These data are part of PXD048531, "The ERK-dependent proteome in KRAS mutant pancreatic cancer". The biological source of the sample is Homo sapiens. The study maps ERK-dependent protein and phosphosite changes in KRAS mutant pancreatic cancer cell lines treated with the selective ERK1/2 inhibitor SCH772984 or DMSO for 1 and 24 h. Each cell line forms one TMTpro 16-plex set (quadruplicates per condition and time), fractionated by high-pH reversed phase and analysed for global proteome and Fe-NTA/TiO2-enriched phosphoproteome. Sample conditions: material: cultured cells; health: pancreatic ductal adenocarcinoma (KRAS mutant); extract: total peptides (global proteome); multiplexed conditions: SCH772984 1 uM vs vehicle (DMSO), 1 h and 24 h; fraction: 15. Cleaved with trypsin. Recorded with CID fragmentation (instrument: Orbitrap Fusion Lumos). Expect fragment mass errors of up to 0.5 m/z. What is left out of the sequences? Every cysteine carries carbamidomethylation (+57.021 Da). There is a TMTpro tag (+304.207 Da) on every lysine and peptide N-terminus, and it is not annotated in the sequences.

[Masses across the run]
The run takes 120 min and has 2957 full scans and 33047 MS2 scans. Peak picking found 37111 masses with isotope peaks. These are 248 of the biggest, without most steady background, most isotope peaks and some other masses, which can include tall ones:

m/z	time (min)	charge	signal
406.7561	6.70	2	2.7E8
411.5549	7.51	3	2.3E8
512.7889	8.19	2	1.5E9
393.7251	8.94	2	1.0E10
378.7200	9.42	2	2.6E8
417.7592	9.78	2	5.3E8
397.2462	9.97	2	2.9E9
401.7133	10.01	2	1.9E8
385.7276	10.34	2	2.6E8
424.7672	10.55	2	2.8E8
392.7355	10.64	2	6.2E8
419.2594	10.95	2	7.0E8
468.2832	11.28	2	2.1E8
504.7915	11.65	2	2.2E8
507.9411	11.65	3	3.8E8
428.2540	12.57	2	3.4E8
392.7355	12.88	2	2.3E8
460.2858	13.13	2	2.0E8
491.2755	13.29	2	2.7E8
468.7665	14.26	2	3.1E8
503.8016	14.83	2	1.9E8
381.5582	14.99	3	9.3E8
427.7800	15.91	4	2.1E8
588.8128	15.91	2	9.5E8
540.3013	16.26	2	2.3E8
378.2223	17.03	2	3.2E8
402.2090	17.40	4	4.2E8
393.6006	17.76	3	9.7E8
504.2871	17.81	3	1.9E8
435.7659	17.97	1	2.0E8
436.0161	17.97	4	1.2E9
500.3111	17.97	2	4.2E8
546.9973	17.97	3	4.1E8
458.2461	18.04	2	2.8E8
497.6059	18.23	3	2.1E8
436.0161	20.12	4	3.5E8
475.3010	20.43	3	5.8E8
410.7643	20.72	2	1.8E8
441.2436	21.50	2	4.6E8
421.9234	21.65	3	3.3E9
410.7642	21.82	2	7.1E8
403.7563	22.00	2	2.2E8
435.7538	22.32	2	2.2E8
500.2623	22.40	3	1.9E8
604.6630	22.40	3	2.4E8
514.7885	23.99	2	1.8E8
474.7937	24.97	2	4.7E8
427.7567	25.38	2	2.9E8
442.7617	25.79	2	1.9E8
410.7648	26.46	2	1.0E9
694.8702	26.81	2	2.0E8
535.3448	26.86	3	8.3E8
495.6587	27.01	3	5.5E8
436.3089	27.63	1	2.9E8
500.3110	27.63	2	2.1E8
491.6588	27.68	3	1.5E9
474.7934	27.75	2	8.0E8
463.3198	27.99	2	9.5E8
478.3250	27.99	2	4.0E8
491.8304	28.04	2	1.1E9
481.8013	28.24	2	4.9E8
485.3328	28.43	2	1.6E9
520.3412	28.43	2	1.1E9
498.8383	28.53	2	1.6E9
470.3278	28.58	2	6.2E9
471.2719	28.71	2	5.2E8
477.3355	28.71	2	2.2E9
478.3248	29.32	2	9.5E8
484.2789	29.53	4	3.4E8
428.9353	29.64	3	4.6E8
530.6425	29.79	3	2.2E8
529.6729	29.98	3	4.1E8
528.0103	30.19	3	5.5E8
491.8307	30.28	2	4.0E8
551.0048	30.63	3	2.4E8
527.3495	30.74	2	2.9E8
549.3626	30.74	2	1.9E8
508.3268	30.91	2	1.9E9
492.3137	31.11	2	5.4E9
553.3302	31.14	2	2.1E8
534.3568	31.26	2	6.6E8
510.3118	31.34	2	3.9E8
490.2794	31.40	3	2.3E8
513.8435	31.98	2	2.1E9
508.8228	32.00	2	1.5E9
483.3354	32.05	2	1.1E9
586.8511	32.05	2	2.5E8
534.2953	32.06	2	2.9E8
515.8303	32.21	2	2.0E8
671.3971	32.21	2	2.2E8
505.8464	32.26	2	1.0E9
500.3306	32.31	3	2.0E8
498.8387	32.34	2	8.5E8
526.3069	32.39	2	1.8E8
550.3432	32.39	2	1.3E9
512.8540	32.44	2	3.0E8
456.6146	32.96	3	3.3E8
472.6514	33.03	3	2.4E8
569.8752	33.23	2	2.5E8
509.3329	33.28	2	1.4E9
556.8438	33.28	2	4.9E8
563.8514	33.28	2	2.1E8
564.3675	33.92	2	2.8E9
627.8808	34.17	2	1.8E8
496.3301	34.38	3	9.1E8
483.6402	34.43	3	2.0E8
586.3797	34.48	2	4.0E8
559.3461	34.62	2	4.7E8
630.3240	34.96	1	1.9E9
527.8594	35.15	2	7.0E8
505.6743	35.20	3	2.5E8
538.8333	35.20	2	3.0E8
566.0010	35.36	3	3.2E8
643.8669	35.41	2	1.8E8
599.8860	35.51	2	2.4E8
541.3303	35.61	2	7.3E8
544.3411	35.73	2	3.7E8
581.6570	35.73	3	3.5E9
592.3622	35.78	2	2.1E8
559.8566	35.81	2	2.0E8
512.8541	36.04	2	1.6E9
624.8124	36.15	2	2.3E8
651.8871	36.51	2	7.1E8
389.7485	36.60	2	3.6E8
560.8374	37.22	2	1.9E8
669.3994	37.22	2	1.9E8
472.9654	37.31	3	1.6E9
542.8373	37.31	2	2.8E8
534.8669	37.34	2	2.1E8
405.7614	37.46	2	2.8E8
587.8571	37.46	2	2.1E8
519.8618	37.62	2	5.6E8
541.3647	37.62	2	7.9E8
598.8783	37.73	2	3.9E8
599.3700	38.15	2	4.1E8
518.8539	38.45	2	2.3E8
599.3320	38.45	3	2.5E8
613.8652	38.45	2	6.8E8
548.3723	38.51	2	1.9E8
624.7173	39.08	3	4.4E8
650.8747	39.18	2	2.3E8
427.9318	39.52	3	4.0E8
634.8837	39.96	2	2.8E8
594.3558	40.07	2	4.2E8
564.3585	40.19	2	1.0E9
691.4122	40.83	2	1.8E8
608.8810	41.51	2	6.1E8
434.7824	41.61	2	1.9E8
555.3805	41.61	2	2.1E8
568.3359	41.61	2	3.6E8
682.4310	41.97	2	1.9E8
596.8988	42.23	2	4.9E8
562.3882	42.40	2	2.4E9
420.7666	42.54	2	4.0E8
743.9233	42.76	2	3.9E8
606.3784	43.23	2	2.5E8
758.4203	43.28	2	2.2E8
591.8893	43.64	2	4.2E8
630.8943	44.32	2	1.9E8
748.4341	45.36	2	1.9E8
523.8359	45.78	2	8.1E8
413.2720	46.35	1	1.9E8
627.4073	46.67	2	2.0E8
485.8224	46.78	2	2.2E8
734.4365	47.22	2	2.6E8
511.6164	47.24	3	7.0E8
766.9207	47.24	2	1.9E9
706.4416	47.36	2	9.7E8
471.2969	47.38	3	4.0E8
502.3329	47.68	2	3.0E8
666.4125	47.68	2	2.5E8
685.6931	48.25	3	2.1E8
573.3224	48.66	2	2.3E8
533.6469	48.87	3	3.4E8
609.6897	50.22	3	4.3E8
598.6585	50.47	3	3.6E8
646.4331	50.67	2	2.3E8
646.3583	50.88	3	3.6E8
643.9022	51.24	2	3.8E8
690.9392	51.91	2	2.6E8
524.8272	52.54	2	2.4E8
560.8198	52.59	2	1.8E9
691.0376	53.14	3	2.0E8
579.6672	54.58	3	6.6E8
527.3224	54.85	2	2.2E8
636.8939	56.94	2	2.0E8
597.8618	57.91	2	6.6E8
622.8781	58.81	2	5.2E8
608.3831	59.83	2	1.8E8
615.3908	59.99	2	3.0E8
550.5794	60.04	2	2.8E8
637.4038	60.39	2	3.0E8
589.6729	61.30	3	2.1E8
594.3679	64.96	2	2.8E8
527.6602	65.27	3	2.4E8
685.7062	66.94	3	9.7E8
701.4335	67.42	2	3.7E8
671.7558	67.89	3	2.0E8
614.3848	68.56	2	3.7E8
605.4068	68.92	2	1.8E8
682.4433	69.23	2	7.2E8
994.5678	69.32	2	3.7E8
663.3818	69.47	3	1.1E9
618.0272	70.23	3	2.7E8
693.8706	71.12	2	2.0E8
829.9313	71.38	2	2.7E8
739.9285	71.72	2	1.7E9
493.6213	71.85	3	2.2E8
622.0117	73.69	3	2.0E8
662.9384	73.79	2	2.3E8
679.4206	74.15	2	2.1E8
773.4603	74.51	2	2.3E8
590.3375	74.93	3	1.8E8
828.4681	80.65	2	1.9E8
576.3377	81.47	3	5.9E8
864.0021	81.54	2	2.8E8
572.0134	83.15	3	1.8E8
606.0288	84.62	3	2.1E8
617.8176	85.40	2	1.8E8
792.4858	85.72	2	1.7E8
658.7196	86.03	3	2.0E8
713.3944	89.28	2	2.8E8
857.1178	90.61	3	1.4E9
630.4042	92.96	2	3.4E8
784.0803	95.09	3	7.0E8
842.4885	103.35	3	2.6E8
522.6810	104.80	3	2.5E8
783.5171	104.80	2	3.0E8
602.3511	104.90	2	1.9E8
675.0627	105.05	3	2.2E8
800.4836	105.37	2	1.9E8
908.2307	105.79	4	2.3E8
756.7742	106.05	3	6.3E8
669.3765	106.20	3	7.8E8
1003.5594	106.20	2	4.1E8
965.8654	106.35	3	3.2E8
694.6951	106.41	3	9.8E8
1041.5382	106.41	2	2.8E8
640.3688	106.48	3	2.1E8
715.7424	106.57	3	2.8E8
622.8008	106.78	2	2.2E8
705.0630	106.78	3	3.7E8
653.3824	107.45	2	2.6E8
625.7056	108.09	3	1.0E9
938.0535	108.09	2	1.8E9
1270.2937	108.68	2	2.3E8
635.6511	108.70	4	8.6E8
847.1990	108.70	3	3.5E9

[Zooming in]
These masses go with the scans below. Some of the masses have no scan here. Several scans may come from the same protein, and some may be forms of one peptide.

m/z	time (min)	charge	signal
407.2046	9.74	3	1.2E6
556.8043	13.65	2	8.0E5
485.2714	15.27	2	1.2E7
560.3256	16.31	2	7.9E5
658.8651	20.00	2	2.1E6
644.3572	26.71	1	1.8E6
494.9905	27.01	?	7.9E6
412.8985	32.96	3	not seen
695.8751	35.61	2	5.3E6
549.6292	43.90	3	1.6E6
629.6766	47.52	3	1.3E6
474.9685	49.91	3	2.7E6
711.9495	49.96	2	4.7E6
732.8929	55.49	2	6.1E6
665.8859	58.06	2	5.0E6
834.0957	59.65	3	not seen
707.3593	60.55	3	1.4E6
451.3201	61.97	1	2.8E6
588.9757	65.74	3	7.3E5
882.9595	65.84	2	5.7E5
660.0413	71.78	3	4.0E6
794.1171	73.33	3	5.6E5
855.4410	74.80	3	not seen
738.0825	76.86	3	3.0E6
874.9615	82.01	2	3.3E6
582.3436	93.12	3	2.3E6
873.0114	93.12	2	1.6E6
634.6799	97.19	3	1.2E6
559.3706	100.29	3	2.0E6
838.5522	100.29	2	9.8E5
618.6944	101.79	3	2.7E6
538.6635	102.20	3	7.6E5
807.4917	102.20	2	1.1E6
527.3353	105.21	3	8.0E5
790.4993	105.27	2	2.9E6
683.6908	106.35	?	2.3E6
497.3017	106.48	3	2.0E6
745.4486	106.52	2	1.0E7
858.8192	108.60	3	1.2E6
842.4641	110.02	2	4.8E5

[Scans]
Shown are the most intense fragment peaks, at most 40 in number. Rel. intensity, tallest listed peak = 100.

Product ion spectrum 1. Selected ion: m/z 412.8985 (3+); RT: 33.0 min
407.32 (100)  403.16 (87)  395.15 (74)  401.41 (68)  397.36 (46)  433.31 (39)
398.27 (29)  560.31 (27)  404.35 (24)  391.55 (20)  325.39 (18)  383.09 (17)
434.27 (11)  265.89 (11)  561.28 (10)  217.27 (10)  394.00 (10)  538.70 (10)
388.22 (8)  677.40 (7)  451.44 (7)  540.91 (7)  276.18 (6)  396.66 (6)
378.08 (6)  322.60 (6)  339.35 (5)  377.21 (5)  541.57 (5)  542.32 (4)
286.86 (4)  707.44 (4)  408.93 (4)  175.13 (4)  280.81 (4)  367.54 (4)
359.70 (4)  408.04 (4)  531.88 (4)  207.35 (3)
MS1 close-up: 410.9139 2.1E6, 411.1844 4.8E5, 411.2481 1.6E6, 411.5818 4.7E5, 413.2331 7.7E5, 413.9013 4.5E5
Candidates, best first:
  QPFFHTR (99%)
From: Low-density lipoprotein receptor-related protein 5 (LRP5, O75197)
Peaks accounted for: {"407.32": "p-H2O+++", "403.16": "y6++", "433.31": "b1", "560.31": "y4", "434.27": "b1 M+1", "265.89": "b2++", "561.28": "y4 M+1", "217.27": "b1++", "394.00": "y6-H2O++", "677.40": "b3", "276.18": "y2", "542.32": "y4-H2O", "707.44": "y5", "175.13": "y1", "280.81": "y4++", "531.88": "b6++"}

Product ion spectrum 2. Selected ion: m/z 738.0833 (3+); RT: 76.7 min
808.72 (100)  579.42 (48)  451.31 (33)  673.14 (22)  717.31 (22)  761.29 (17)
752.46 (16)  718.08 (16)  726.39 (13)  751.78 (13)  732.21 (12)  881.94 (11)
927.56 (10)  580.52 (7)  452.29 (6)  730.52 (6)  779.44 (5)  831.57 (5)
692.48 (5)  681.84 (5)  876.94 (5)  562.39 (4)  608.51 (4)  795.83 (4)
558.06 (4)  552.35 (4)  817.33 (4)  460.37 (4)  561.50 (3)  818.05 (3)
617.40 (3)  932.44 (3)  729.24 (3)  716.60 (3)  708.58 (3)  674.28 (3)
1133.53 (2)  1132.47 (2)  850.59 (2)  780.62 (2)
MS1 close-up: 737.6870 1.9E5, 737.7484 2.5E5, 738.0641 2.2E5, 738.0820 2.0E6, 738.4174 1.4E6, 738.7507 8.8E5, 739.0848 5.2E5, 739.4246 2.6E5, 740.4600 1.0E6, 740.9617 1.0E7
Candidates, best first:
  EQQELSLTEASLQK (99%)
From: Unconventional myosin-X (MYO10, Q9HD67)
Peaks accounted for: {"808.72": "b12-H2O++", "579.42": "y2", "451.31": "y1", "673.14": "b9-H2O++", "717.31": "b10++", "751.78": "b11-H2O++", "732.21": "p-H2O+++", "881.94": "b13++", "580.52": "y2 M+1", "452.29": "y1 M+1", "779.44": "y4", "692.48": "y3", "681.84": "b9++", "617.40": "b8++", "932.44": "b5", "850.59": "y5", "780.62": "y4 M+1"}

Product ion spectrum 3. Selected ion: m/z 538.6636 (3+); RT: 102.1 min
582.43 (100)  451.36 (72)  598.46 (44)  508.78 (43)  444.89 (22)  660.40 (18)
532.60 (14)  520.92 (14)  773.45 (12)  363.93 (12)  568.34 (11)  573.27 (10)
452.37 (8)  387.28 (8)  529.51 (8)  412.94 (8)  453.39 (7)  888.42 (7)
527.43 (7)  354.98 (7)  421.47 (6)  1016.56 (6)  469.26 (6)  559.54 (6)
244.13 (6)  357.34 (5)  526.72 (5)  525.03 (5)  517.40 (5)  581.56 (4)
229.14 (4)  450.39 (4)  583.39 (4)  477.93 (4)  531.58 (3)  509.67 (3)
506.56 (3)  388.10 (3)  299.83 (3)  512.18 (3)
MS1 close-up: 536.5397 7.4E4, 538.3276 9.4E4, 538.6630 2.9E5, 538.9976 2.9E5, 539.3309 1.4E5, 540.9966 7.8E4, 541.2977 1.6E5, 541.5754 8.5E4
Candidates, best first:
  ILELDQFK (99%)
From: X-ray repair cross-complementing protein 6 (XRCC6, P12956)
Peaks accounted for: {"582.43": "b7++", "451.36": "y1", "598.46": "y2", "508.78": "b6++", "444.89": "b5++", "660.40": "b3", "532.60": "p-H2O+++", "773.45": "b4", "363.93": "y3++", "573.27": "b7-H2O++", "452.37": "y1 M+1", "387.28": "b4++", "888.42": "b5", "421.47": "y4++", "1016.56": "b6", "477.93": "y5++", "299.83": "y2++"}

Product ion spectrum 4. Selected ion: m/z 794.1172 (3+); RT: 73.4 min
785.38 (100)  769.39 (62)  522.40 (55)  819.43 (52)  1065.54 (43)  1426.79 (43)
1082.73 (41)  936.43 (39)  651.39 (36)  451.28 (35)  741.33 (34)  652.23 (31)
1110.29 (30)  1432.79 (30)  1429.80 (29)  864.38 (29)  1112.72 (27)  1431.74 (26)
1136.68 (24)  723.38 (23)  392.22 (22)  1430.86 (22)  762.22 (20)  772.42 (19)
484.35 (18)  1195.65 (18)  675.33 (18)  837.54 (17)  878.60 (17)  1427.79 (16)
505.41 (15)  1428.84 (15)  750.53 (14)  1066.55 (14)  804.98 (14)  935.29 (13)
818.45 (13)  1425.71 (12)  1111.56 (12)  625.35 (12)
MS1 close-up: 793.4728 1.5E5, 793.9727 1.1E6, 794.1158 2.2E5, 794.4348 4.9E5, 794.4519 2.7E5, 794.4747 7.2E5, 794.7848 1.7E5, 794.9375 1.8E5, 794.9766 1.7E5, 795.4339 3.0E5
Candidates, best first:
  KDDVSPVMQFSSK (99%)
From: Protein-associating with the carboxyl-terminal domain of ezrin (SCYL3, Q8IZE3)
Peaks accounted for: {"451.28": "y1", "741.33": "b8++", "1136.68": "b5-NH3", "772.42": "y4", "484.35": "b3++", "675.33": "b7++", "878.60": "b10++", "804.98": "b9++", "625.35": "y3"}

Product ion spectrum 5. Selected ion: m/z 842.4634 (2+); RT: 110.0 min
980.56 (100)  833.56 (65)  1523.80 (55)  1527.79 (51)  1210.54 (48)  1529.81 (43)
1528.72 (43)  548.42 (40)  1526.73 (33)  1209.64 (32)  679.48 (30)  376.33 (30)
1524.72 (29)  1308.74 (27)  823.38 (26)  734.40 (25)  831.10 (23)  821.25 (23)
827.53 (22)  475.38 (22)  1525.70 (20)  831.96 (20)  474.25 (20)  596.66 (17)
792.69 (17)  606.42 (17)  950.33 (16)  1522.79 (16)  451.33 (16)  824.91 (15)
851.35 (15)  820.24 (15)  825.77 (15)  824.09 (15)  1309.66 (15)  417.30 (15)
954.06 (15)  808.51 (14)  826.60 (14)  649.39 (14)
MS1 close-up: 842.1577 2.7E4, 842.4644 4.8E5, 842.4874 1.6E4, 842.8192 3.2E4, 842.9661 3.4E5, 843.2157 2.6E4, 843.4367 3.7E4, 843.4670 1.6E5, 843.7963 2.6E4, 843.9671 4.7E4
Candidates, best first:
  AVMQVFTEWLR (99%)
From: Integrator complex assembly factor BRAT1 (BRAT1, Q6PJG6)
Peaks accounted for: {"980.56": "b6", "1210.54": "b8", "1209.64": "y9", "376.33": "b1", "1308.74": "y10", "734.40": "b4", "475.38": "b2", "474.25": "y3", "606.42": "b3", "851.35": "y6", "1309.66": "y10 M+1"}

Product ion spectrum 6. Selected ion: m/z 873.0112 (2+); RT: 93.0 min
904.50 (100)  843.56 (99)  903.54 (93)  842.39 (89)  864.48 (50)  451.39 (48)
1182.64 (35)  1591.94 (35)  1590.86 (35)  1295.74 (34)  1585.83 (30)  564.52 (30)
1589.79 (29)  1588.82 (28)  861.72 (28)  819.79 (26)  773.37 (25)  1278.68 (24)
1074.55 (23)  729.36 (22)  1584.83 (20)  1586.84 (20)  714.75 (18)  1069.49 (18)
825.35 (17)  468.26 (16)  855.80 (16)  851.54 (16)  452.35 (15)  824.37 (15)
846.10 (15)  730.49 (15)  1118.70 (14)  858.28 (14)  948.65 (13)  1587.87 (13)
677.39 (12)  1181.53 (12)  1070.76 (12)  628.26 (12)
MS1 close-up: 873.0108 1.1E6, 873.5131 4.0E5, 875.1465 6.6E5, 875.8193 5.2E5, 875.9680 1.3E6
Candidates, best first:
  YCTLPEILK (99%)
From: Phytanoyl-CoA dioxygenase, peroxisomal (PHYH, O14832)
Peaks accounted for: {"903.54": "y5", "842.39": "b4", "864.48": "p-H2O++", "451.39": "y1", "564.52": "y2", "729.36": "b3", "468.26": "b1", "452.35": "y1 M+1", "824.37": "b4-H2O", "677.39": "y3", "1181.53": "b7", "628.26": "b2"}

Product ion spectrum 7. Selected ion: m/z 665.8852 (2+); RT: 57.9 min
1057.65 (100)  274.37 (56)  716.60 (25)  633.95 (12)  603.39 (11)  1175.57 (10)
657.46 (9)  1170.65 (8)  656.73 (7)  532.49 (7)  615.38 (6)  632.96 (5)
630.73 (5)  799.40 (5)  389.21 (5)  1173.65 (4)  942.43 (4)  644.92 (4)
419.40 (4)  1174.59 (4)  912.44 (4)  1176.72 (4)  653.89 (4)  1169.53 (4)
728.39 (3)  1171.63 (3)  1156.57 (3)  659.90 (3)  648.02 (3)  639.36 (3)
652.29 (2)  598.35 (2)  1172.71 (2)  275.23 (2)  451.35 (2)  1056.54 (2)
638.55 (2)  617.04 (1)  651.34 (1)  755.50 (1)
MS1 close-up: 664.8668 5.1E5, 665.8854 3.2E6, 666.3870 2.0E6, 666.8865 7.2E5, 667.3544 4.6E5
Candidates, best first:
  NLALPEDVR (99%)
From: Unconventional myosin-X (MYO10, Q9HD67)
Peaks accounted for: {"1057.65": "b7", "274.37": "y2", "716.60": "b4", "603.39": "b3", "532.49": "b2", "615.38": "y5", "799.40": "y7", "389.21": "y3", "942.43": "b6", "419.40": "b1", "912.44": "y8", "728.39": "y6", "1156.57": "b8", "598.35": "y5-NH3"}

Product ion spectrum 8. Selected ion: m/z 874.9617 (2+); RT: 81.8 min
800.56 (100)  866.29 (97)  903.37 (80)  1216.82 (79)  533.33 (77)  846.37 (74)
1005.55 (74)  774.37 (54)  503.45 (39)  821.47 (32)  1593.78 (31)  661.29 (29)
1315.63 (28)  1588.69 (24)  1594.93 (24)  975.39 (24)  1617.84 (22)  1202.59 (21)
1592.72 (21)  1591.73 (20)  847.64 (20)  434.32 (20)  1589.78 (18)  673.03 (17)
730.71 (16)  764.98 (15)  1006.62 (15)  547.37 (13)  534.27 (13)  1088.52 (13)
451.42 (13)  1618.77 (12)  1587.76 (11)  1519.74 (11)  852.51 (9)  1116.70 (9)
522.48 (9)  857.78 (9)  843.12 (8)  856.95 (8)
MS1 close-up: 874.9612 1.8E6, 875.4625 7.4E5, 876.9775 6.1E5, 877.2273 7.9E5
Candidates, best first:
  ELNIEPTDLMNR (99%)
From: cGMP-specific 3',5'-cyclic phosphodiesterase (PDE5A, O76074)
Peaks accounted for: {"866.29": "p-H2O++", "903.37": "b5", "1216.82": "b8", "533.33": "y4", "846.37": "y7", "774.37": "b4", "661.29": "b3", "1315.63": "y11", "975.39": "y8", "1202.59": "y10", "434.32": "b1", "547.37": "b2", "534.27": "y4 M+1", "1088.52": "y9"}

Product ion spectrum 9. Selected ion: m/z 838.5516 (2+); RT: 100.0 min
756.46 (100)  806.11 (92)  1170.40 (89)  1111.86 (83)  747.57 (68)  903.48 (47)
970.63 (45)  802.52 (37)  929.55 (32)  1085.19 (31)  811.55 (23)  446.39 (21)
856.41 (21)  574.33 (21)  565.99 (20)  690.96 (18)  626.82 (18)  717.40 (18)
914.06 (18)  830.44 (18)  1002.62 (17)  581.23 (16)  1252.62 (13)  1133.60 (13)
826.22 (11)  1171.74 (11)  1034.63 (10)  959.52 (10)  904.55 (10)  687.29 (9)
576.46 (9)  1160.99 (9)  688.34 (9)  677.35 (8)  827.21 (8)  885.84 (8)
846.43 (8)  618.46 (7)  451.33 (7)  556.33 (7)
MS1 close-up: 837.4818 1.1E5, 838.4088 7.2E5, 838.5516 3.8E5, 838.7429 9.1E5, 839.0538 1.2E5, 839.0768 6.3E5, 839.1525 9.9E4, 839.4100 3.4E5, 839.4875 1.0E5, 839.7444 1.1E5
Candidates, best first:
  LSLVLVPAQK (90%)
From: CUB domain-containing protein 1 (CDCP1, Q9H5V8)
Peaks accounted for: {"747.57": "y4", "929.55": "b6", "717.40": "b4", "830.44": "b5", "1171.74": "y8", "959.52": "y6", "846.43": "y5", "618.46": "b3", "451.33": "y1"}

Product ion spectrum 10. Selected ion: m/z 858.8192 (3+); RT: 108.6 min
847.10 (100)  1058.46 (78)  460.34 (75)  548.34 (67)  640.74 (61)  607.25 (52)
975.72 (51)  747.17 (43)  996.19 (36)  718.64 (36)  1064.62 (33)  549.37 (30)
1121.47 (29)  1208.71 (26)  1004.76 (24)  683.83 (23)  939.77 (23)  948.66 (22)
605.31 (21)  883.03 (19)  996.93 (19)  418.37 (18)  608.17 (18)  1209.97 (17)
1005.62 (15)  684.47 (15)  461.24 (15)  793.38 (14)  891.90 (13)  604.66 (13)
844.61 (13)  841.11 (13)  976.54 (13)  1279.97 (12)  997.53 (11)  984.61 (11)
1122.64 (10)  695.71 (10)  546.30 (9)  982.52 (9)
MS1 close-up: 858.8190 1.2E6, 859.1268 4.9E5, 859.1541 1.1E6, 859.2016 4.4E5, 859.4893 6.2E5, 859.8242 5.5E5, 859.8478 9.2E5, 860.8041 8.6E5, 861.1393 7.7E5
Candidates, best first:
  LPGSPLILIASSGPSSSVFPTSR (90%)
From: KAT8 regulatory NSL complex subunit 3 (KANSL3, Q9P2N6)
Peaks accounted for: {"1058.46": "b19++", "460.34": "y4", "640.74": "b10++", "607.25": "y5", "975.72": "b18-H2O++", "747.17": "b13-H2O++", "718.64": "b12-H2O++", "1064.62": "y10", "1121.47": "y11", "1208.71": "y12 or b9", "683.83": "y14++ or b11++", "418.37": "b1", "608.17": "y5 M+1", "461.24": "y4 M+1", "793.38": "y7", "891.90": "b16++", "844.61": "y17-H2O++", "1279.97": "b10", "984.61": "b18++", "1122.64": "y11 M+1", "982.52": "b7"}

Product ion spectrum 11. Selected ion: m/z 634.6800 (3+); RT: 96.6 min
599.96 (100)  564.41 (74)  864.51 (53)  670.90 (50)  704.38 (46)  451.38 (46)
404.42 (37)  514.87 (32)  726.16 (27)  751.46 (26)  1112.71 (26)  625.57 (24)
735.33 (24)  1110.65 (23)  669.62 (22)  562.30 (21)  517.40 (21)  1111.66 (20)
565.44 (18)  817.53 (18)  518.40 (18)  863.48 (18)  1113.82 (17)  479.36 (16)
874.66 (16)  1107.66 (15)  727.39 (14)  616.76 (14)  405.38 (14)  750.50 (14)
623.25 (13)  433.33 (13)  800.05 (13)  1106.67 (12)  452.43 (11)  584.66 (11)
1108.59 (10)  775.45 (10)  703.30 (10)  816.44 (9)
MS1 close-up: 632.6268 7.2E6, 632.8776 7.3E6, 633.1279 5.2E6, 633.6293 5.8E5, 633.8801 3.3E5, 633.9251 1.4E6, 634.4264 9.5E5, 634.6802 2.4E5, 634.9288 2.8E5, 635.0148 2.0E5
Candidates, best first:
  PSAAAAAIAVAAAEEER (90%)
From: U3 small nucleolar RNA-associated protein 18 homolog (UTP18, Q9Y5J1)
Peaks accounted for: {"599.96": "b11++", "564.41": "b10++", "864.51": "b16++", "670.90": "b13++", "704.38": "y6", "514.87": "b9++", "735.33": "b14++", "562.30": "y4", "479.36": "b8++", "874.66": "y8", "433.33": "y3", "800.05": "b15++", "775.45": "y7"}

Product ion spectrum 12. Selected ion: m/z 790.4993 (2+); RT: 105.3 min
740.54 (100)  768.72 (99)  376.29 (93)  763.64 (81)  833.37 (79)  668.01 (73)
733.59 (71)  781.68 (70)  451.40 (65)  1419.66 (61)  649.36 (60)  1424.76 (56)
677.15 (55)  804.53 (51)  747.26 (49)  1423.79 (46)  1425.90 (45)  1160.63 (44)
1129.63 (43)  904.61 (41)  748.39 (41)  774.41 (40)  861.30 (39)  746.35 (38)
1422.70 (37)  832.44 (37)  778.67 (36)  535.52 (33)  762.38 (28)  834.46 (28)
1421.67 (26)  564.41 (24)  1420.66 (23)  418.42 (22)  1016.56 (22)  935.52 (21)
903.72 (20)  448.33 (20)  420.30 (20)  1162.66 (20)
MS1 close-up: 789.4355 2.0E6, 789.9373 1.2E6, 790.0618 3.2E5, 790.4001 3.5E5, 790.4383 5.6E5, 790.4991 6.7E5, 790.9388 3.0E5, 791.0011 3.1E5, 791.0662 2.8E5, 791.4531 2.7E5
Candidates, best first:
  LNIEELLK (85%)
  LQVEELLK (15%)
From: Protein ELYS (AHCTF1, Q8WYP5)
Fragments explained for the leading candidate: {"781.68": "p-H2O++", "451.40": "y1", "1129.63": "b7", "774.41": "b4", "564.41": "y2", "418.42": "b1", "1016.56": "b6", "935.52": "y5", "903.72": "b5", "1162.66": "y7"}

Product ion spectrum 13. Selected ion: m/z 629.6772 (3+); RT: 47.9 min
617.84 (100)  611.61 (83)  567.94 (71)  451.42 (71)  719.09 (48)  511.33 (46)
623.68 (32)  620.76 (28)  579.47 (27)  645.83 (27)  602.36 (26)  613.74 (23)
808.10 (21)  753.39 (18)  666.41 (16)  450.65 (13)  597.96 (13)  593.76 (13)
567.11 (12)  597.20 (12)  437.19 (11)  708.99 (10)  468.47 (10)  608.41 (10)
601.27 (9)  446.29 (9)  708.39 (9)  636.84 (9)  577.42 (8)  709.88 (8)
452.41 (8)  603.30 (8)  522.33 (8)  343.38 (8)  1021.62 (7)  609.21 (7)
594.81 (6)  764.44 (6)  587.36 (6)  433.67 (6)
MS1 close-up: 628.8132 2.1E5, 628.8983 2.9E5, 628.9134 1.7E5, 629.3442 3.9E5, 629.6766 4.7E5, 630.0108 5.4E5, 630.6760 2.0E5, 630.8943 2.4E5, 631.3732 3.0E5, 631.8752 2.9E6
Candidates, best first:
  EMAQQELSSQK (99%)
From: Kinesin-like protein KIF14 (KIF14, Q15058)
Peaks accounted for: {"611.61": "b8++", "567.94": "b7++", "451.42": "y1", "719.09": "b10++", "511.33": "b6++", "623.68": "p-H2O+++", "579.47": "y2", "645.83": "b9-H2O++", "602.36": "b8-H2O++", "753.39": "y4", "666.41": "y3", "608.41": "a3", "452.41": "y1 M+1", "1021.62": "b6", "764.44": "b4", "433.67": "y5++"}

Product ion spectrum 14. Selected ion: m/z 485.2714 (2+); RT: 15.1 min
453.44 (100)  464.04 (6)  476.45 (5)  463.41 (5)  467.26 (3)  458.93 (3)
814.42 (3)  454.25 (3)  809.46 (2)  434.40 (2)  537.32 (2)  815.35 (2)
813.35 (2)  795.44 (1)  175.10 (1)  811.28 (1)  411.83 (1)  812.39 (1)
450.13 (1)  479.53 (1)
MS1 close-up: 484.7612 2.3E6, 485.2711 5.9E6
Candidates, best first: not identified

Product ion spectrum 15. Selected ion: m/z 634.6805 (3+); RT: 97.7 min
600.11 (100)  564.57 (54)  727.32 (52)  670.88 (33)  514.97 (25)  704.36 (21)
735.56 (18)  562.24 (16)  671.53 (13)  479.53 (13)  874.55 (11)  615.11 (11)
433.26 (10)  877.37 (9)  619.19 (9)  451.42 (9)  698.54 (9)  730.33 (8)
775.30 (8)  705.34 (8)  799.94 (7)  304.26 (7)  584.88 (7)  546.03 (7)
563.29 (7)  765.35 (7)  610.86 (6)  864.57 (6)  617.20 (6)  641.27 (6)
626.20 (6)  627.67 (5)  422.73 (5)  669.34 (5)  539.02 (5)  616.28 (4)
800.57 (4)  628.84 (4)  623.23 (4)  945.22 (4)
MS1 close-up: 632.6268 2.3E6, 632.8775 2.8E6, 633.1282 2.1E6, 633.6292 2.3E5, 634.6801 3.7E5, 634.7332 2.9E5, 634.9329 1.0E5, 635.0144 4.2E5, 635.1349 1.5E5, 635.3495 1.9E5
Same precursor as scan 11. Shared peaks include scan 11's b14++, b15++, b16++, y3, y4, y6, y7 and y8.
Candidates, best first:
  PSAAAAAIAVAAAEEER (99%)
From: U3 small nucleolar RNA-associated protein 18 homolog (UTP18, Q9Y5J1)
Peaks accounted for: {"600.11": "b11++", "564.57": "b10++", "670.88": "b13++", "514.97": "b9++", "704.36": "y6", "735.56": "b14++", "562.24": "y4", "479.53": "b8++", "874.55": "y8", "433.26": "y3", "698.54": "y15-H2O++", "775.30": "y7", "705.34": "y6 M+1", "799.94": "b15++", "304.26": "y2", "563.29": "y4 M+1", "864.57": "b16++"}

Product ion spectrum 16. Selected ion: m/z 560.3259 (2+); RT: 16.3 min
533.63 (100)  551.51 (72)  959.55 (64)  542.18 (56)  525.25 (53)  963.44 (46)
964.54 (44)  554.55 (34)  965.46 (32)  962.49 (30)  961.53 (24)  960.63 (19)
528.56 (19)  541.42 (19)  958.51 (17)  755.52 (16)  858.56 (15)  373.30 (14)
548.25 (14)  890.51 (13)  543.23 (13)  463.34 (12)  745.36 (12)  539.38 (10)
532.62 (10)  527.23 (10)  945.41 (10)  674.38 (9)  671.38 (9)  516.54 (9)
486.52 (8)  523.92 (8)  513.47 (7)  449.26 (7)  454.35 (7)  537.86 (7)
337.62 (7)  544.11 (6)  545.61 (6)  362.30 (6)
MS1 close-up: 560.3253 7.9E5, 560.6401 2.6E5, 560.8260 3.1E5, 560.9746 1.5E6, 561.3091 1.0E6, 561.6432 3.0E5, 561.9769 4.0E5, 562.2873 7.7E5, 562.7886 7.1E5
Candidates, best first:
  GSPQAISR (90%)
From: Protein ELYS (AHCTF1, Q8WYP5)
Peaks accounted for: {"551.51": "p-H2O++", "858.56": "b6", "745.36": "b5", "945.41": "b7", "674.38": "b4", "671.38": "y6", "449.26": "b2", "362.30": "b1"}

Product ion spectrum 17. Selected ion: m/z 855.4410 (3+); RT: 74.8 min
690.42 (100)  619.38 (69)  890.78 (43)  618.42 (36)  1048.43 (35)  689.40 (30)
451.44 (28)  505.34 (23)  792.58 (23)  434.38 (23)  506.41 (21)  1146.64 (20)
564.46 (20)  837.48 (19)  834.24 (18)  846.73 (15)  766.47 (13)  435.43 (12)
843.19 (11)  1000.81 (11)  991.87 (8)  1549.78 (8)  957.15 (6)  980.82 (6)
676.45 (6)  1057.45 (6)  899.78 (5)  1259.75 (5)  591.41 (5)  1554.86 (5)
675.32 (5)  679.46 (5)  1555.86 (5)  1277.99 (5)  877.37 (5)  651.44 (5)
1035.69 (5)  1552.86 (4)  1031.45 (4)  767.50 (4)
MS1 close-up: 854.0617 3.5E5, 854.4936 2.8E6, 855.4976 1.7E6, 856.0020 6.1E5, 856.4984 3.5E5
Candidates, best first: no peptide assigned

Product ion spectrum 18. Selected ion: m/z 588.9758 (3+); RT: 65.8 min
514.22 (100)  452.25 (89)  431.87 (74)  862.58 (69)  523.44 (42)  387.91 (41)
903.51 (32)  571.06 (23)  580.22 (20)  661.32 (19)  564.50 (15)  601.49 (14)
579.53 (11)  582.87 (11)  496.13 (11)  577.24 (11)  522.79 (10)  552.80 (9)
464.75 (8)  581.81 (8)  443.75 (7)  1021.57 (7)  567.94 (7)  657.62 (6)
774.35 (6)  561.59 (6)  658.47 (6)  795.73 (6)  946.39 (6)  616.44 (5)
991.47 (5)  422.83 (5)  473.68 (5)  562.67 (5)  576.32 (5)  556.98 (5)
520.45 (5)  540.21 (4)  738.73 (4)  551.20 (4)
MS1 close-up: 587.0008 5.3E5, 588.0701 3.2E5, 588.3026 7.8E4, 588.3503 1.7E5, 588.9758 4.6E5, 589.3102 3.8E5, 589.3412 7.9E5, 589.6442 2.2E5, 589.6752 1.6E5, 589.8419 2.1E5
Compared with scan 8, this peptide measures about 16.00 Da heavier. The peaks in common include scan 8's b3, b4 and b5. Shifted by that mass: scan 8's y7 to 862.58, y8 to 991.47.
Candidates, best first:
  ELNIEPTDLM[Oxidation]NR (90%)
From: cGMP-specific 3',5'-cyclic phosphodiesterase (PDE5A, O76074)
Peaks accounted for: {"452.25": "b5++", "431.87": "y7++", "862.58": "y7", "387.91": "b4++", "903.51": "b5", "661.32": "b3", "582.87": "p-H2O+++", "496.13": "y8++", "552.80": "y9++", "774.35": "b4", "991.47": "y8", "551.20": "b7++"}

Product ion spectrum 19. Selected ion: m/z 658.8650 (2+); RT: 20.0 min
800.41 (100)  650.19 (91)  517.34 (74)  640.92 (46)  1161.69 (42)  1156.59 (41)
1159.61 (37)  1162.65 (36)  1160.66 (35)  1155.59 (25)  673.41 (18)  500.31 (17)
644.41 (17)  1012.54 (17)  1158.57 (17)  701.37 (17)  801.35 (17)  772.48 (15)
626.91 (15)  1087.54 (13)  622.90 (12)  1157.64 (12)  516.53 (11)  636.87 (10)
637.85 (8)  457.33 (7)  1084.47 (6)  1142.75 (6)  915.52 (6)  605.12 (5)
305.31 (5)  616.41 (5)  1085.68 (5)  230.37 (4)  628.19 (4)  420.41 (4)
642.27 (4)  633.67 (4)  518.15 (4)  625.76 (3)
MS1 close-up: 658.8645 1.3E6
Candidates, best first:
  PNQGVPSTGR (99%)
From: PDZ and LIM domain protein 5 (PDLIM5, Q96HC4)
Peaks accounted for: {"800.41": "b5", "650.19": "p-H2O++", "517.34": "y5", "673.41": "y7", "500.31": "y5-NH3", "644.41": "b3", "701.37": "b4", "772.48": "a5", "516.53": "b2", "1142.75": "b9", "915.52": "y9", "420.41": "y4", "518.15": "y5 M+1"}

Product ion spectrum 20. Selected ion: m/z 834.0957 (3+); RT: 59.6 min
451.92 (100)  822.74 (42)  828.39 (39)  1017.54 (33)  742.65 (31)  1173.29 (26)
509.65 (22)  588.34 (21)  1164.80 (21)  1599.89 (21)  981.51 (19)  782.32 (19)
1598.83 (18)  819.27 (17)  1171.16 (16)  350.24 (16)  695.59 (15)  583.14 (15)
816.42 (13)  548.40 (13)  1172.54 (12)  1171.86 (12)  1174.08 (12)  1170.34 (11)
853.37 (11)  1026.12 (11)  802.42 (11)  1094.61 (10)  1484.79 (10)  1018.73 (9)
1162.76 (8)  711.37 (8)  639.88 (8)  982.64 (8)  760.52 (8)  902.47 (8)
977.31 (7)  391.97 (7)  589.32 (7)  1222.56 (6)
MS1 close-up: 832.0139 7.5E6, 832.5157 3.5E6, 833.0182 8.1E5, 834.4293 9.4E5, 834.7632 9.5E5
Candidates, best first:
  NEYAAQLQNFN[Deamidated]GEQHK (99%)
From: Formin-binding protein 1-like (FNBP1L, Q5T0N5)
Peaks accounted for: {"451.92": "y5++", "1017.54": "y6", "742.65": "b10++", "509.65": "y6++", "588.34": "y2", "1164.80": "y7", "1599.89": "b11 M+1", "981.51": "b6", "782.32": "b4", "1598.83": "b11", "583.14": "y7++", "548.40": "b2", "853.37": "b5", "1094.61": "b7", "1018.73": "y6 M+1", "711.37": "b3", "639.88": "y8++", "982.64": "b6 M+1", "760.52": "y10++", "902.47": "y5", "977.31": "y14++", "391.97": "b4++", "589.32": "y2 M+1", "1222.56": "b8"}

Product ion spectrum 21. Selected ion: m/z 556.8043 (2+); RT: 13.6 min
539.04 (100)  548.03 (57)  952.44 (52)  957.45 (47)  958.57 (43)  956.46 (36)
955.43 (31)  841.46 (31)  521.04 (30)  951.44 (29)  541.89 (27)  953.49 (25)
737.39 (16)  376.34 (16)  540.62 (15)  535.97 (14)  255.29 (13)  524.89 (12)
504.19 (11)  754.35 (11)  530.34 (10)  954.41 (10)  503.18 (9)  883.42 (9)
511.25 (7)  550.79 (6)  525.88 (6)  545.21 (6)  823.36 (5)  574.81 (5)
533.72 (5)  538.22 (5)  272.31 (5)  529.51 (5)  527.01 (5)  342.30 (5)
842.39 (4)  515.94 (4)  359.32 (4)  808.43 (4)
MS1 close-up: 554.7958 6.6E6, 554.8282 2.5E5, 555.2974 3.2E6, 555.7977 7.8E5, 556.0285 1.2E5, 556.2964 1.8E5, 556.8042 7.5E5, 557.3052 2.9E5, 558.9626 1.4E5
Candidates, best first:
  AYSQSPR (90%)
From: USP6 N-terminal-like protein (USP6NL, Q92738)
Peaks accounted for: {"539.04": "b2", "548.03": "p-H2O++", "841.46": "b5", "737.39": "y6", "376.34": "b1", "255.29": "y2-NH3", "754.35": "b4", "511.25": "a2", "823.36": "b5-H2O", "272.31": "y2", "342.30": "y3-NH3", "842.39": "b5 M+1", "359.32": "y3"}

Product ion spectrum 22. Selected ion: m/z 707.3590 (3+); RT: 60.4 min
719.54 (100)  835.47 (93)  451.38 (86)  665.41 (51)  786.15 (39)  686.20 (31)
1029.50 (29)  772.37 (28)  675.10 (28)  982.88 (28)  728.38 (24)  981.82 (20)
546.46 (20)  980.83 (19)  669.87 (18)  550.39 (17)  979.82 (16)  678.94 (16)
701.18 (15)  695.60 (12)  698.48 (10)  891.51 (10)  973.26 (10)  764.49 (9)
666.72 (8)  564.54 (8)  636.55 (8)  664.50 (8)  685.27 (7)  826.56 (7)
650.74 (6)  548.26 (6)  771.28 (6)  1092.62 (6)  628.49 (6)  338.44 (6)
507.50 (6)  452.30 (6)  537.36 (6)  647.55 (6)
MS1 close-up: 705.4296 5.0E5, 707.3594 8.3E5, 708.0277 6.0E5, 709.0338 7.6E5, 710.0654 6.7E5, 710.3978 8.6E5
Candidates, best first:
  GSCYPCPETVDVK (99%)
From: NF-X1-type zinc finger protein NFXL1 (NFXL1, Q6ZNB6)
Peaks accounted for: {"719.54": "b10-H2O++", "835.47": "b12++", "451.38": "y1", "665.41": "y3", "786.15": "b11++", "1029.50": "b6", "772.37": "b4", "675.10": "y9++", "728.38": "b10++", "546.46": "y7++", "669.87": "b9-H2O++", "550.39": "y2", "678.94": "b9++", "764.49": "y4", "826.56": "b12-H2O++", "628.49": "b8++", "452.30": "y1 M+1", "537.36": "y7-H2O++", "647.55": "y3-H2O"}

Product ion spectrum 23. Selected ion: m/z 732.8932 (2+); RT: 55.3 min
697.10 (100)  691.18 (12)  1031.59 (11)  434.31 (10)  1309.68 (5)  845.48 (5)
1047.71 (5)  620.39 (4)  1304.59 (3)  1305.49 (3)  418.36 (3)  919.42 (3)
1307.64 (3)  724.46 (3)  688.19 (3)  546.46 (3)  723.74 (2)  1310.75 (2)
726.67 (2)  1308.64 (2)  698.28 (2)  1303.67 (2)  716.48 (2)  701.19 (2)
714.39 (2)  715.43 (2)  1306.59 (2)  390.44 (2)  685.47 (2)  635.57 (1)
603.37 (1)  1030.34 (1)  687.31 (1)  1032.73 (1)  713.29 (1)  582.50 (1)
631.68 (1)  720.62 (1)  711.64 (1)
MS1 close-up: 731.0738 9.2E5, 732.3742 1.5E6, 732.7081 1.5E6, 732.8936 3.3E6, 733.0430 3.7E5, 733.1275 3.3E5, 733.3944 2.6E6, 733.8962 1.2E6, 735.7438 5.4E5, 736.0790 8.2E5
Candidates, best first:
  LQGLEADCVR (99%)
From: Pre-B-cell leukemia transcription factor-interacting protein 1 (PBXIP1, Q96AQ6)
Peaks accounted for: {"1031.59": "b7", "434.31": "y3", "620.39": "y5", "418.36": "b1", "919.42": "y8", "546.46": "b2", "716.48": "b4", "1032.73": "b7 M+1"}

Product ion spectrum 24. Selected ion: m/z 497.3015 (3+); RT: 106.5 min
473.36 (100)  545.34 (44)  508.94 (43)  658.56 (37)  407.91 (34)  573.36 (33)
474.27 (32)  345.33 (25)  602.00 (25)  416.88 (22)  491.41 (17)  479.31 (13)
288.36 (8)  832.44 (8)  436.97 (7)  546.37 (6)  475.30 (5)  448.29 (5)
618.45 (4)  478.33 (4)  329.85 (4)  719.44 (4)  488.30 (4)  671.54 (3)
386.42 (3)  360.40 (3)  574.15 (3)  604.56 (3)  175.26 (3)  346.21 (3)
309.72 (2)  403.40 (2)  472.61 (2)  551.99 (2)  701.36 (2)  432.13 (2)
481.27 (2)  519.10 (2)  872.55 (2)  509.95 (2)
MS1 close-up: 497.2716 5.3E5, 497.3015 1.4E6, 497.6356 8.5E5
Candidates, best first:
  DVVTLLAEGLR (99%)
From: Branched-chain alpha-ketoacid dehydrogenase kinase (BCKDK, O14874)
Peaks accounted for: {"473.36": "b6++", "545.34": "y5", "508.94": "b7++", "658.56": "b10++ or y6", "407.91": "b5-H2O++", "573.36": "b8++", "345.33": "y3", "602.00": "b9++", "416.88": "b5++", "288.36": "y2", "832.44": "b5", "436.97": "y8++", "546.37": "y5 M+1", "618.45": "b3", "329.85": "y6++", "719.44": "b4", "386.42": "y7++", "175.26": "y1", "872.55": "y8"}

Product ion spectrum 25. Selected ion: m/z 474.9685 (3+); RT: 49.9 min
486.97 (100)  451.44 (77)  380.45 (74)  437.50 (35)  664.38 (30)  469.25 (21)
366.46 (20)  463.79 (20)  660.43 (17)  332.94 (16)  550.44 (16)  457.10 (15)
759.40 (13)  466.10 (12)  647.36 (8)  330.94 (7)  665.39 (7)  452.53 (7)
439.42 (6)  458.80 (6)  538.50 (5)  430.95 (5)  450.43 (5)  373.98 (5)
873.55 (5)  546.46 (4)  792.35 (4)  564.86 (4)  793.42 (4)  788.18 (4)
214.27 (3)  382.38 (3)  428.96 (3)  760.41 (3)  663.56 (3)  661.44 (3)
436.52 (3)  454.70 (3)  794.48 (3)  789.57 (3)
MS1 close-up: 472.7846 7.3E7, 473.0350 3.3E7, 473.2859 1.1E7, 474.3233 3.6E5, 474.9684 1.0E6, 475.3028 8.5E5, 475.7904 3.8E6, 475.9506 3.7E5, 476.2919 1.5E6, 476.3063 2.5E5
Candidates, best first:
  IQNVNVK (98%)
From: Protein ELYS (AHCTF1, Q8WYP5)
Peaks accounted for: {"486.97": "b6++", "451.44": "y1", "380.45": "b4++", "437.50": "b5++", "664.38": "y3", "469.25": "p-H2O+++", "660.43": "b3", "332.94": "y3++", "550.44": "y2", "759.40": "b4", "647.36": "y3-NH3", "665.39": "y3 M+1", "452.53": "y1 M+1", "439.42": "y5++", "873.55": "b5", "546.46": "b2", "382.38": "y4++", "760.41": "b4 M+1", "661.44": "b3 M+1"}

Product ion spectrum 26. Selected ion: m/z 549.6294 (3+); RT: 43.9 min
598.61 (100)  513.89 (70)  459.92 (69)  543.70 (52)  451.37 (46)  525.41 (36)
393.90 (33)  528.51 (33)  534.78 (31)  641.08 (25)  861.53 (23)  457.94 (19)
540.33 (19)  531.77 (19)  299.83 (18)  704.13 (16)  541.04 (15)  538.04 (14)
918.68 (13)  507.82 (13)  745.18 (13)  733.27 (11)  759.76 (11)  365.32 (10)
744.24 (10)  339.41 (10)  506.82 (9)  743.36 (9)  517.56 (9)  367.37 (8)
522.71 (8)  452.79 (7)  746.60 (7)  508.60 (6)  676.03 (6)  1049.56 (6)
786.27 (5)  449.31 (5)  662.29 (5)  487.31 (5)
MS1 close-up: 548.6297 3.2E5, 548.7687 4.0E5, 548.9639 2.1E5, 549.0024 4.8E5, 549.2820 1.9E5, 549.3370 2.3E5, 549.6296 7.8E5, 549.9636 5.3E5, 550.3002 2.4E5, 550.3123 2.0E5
Candidates, best first:
  VEEAQGMM[Oxidation]K (99%)
From: Luc7-like protein 3 (LUC7L3, O95232)
Peaks accounted for: {"598.61": "y2", "459.92": "b6++", "543.70": "p-H2O+++", "451.37": "y1", "525.41": "b7++", "393.90": "y4++", "861.53": "b5", "457.94": "y5++", "299.83": "y2++", "918.68": "b6", "733.27": "b4", "365.32": "y3++", "367.37": "b4++", "1049.56": "b7", "786.27": "y4", "662.29": "b3"}

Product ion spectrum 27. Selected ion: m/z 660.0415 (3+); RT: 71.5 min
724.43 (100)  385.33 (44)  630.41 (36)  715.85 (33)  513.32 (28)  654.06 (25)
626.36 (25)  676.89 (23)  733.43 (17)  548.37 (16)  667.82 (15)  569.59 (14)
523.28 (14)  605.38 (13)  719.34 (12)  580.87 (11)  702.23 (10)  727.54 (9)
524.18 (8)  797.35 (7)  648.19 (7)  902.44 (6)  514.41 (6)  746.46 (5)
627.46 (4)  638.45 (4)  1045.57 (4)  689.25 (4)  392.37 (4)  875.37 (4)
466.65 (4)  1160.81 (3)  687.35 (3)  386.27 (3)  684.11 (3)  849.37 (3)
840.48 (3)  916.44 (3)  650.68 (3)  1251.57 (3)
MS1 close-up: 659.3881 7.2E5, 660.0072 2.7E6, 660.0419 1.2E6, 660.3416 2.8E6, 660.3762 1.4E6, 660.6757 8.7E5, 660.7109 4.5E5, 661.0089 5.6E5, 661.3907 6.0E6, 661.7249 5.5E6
Candidates, best first:
  ADGVVEGIDVNGPK (99%)
From: UBX domain-containing protein 7 (UBXN7, O94888)
Peaks accounted for: {"630.41": "b10++", "715.85": "b12++ or y11++", "654.06": "p-H2O+++", "548.37": "y2", "523.28": "b8++", "605.38": "y3", "719.34": "y4", "580.87": "b9++", "746.46": "b5", "1045.57": "b8", "875.37": "b6", "687.35": "b11++", "916.44": "y6-NH3"}

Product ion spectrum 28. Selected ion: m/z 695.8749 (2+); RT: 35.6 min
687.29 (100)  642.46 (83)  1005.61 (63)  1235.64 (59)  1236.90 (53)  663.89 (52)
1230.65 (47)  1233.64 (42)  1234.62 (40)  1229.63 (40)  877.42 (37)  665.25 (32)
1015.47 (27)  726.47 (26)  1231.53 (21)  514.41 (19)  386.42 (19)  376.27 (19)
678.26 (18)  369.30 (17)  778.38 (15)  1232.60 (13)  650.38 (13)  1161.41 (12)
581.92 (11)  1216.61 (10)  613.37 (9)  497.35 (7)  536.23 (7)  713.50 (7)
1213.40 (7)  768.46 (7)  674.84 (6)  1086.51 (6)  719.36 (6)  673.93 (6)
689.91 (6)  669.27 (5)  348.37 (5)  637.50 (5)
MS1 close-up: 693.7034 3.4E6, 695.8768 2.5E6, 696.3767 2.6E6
Candidates, best first:
  ACELVQPNR (99%)
From: Codanin-1 (CDAN1, Q8IWY9)
Peaks accounted for: {"687.29": "p-H2O++", "1005.61": "b6", "877.42": "b5", "665.25": "b3", "1015.47": "y8", "726.47": "y6", "514.41": "y4", "386.42": "y3", "376.27": "b1", "369.30": "y3-NH3", "778.38": "b4", "1216.61": "b8", "613.37": "y5", "497.35": "y4-NH3", "536.23": "b2", "348.37": "a1", "637.50": "a3"}

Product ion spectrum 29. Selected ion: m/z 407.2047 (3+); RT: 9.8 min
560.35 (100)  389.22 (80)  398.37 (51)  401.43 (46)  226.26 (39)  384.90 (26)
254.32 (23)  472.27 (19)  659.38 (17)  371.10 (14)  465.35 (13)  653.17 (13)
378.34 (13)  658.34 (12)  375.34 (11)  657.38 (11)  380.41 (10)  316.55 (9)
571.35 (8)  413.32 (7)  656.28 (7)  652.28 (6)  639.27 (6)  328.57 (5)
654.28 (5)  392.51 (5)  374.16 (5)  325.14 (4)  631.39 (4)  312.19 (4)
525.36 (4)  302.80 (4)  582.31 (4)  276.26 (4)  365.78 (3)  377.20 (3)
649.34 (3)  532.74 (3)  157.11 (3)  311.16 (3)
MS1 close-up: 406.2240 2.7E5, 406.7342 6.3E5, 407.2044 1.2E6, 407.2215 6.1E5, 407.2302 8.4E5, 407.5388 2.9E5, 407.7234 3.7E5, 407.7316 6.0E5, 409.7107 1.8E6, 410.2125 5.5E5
Candidates, best first:
  CPSVCHR (99%)
From: NF-X1-type zinc finger protein NFXL1 (NFXL1, Q6ZNB6)
Peaks accounted for: {"401.43": "p-H2O+++", "472.27": "y3", "465.35": "b1", "378.34": "y6++", "658.34": "y5", "571.35": "y4", "631.39": "b3-H2O", "312.19": "y2", "649.34": "b3"}

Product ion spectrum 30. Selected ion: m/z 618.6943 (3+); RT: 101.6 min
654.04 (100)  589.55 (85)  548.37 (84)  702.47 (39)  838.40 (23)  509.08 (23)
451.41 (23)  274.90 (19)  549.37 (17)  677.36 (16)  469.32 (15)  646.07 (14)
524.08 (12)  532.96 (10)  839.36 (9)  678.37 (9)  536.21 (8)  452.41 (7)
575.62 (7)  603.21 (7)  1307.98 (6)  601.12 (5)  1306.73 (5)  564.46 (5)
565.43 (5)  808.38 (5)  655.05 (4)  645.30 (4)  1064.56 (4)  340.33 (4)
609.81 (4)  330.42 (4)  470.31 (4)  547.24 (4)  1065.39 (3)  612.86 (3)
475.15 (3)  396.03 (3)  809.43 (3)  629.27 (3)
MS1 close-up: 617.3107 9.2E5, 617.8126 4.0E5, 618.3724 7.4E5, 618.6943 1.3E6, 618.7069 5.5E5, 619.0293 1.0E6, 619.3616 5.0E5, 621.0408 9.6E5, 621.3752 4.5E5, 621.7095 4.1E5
Candidates, best first:
  IFLCPEIEPK (99%)
From: SWI/SNF complex subunit SMARCC2 (SMARCC2, Q8TAQ2)
Peaks accounted for: {"654.04": "b8++", "589.55": "b7++", "548.37": "y2", "702.47": "b9++", "838.40": "b4", "509.08": "y6++", "451.41": "y1", "274.90": "y2++", "549.37": "y2 M+1", "677.36": "y3", "524.08": "b6-H2O++", "532.96": "b6++", "839.36": "b4 M+1", "452.41": "y1 M+1", "1306.73": "b8", "1064.56": "b6", "547.24": "b2-H2O", "1065.39": "b6 M+1", "612.86": "p-H2O+++", "396.03": "y4++"}

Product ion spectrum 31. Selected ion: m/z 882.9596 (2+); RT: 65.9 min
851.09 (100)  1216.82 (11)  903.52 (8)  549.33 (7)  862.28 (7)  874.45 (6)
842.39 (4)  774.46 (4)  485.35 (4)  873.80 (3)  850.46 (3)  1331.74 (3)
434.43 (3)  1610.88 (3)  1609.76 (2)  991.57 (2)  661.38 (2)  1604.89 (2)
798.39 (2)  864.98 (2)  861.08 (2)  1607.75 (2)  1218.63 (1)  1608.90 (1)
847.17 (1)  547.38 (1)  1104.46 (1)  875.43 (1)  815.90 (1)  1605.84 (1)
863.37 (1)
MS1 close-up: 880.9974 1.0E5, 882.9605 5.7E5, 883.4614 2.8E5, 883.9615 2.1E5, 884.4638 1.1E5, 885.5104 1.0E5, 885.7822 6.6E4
Same neutral mass as scan 18, in a different charge state and at about the same time. The peaks in common include scan 18's b3, b4, b5, y7 and y8.
Candidates, best first:
  ELNIEPTDLM[Oxidation]NR (99%)
From: cGMP-specific 3',5'-cyclic phosphodiesterase (PDE5A, O76074)
Peaks accounted for: {"1216.82": "b8", "903.52": "b5", "549.33": "y4", "862.28": "y7", "774.46": "b4", "1331.74": "y11", "434.43": "b1", "991.57": "y8", "661.38": "b3", "547.38": "b2", "863.37": "y7 M+1"}

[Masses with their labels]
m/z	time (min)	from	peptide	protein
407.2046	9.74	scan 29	CPSVCHR	NFXL1
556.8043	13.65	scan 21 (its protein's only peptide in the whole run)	AYSQSPR	USP6NL (rests on one peptide)
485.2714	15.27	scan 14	unlabelled	-
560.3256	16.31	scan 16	GSPQAISR	AHCTF1
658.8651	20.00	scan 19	PNQGVPSTGR	PDLIM5
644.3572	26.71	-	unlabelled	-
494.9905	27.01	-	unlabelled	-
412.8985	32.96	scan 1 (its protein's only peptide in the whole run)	QPFFHTR	LRP5 (rests on one peptide)
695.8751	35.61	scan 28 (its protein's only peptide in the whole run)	ACELVQPNR	CDAN1 (rests on one peptide)
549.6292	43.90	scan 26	VEEAQGMM[Oxidation]K	LUC7L3
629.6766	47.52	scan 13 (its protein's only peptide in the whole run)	EMAQQELSSQK	KIF14 (rests on one peptide)
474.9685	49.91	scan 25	IQNVNVK	AHCTF1
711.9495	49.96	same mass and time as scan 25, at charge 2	IQNVNVK	AHCTF1
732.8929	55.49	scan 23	LQGLEADCVR	PBXIP1
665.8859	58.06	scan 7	NLALPEDVR	MYO10
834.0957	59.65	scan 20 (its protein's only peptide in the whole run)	NEYAAQLQNFN[Deamidated]GEQHK	FNBP1L (rests on one peptide)
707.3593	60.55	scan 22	GSCYPCPETVDVK	NFXL1
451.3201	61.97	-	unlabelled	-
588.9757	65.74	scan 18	ELNIEPTDLM[Oxidation]NR	PDE5A
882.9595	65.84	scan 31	ELNIEPTDLM[Oxidation]NR	PDE5A
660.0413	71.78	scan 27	ADGVVEGIDVNGPK	UBXN7
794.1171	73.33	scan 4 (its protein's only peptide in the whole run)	KDDVSPVMQFSSK	SCYL3 (rests on one peptide)
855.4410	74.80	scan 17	unlabelled	-
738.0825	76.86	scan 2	EQQELSLTEASLQK	MYO10
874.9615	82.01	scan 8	ELNIEPTDLMNR	PDE5A
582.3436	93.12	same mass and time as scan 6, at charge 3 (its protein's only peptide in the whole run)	YCTLPEILK	PHYH (rests on one peptide)
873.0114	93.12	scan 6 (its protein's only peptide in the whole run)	YCTLPEILK	PHYH (rests on one peptide)
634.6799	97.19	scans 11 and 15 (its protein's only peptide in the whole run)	PSAAAAAIAVAAAEEER	UTP18 (rests on one peptide)
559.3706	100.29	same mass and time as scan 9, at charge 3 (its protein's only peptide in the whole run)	LSLVLVPAQK	CDCP1 (rests on one peptide)
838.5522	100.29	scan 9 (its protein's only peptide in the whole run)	LSLVLVPAQK	CDCP1 (rests on one peptide)
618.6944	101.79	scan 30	IFLCPEIEPK	SMARCC2
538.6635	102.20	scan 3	ILELDQFK	XRCC6
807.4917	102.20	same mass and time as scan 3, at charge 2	ILELDQFK	XRCC6
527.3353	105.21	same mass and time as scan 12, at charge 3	LNIEELLK	AHCTF1
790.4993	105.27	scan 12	LNIEELLK	AHCTF1
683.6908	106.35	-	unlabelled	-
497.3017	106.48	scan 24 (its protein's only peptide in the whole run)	DVVTLLAEGLR	BCKDK (rests on one peptide)
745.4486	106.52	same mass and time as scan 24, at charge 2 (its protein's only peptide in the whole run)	DVVTLLAEGLR	BCKDK (rests on one peptide)
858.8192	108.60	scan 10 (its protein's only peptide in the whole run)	LPGSPLILIASSGPSSSVFPTSR	KANSL3 (rests on one peptide)
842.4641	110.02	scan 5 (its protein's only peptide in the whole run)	AVMQVFTEWLR	BRAT1 (rests on one peptide)

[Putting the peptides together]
- Scans 2 and 7: 2 peptides of Unconventional myosin-X (MYO10, Q9HD67). These scans cover residues 692-700 and 905-918 of its 2058 residues.
- Scans 12, 16 and 25: 3 peptides of Protein ELYS (AHCTF1, Q8WYP5). These scans cover residues 903-910, 1159-1166 and 1746-1752 of its 2266 residues.
- Scans 22 and 29: 2 peptides of NF-X1-type zinc finger protein NFXL1 (NFXL1, Q6ZNB6). These scans cover residues 508-527 of its 911 residues.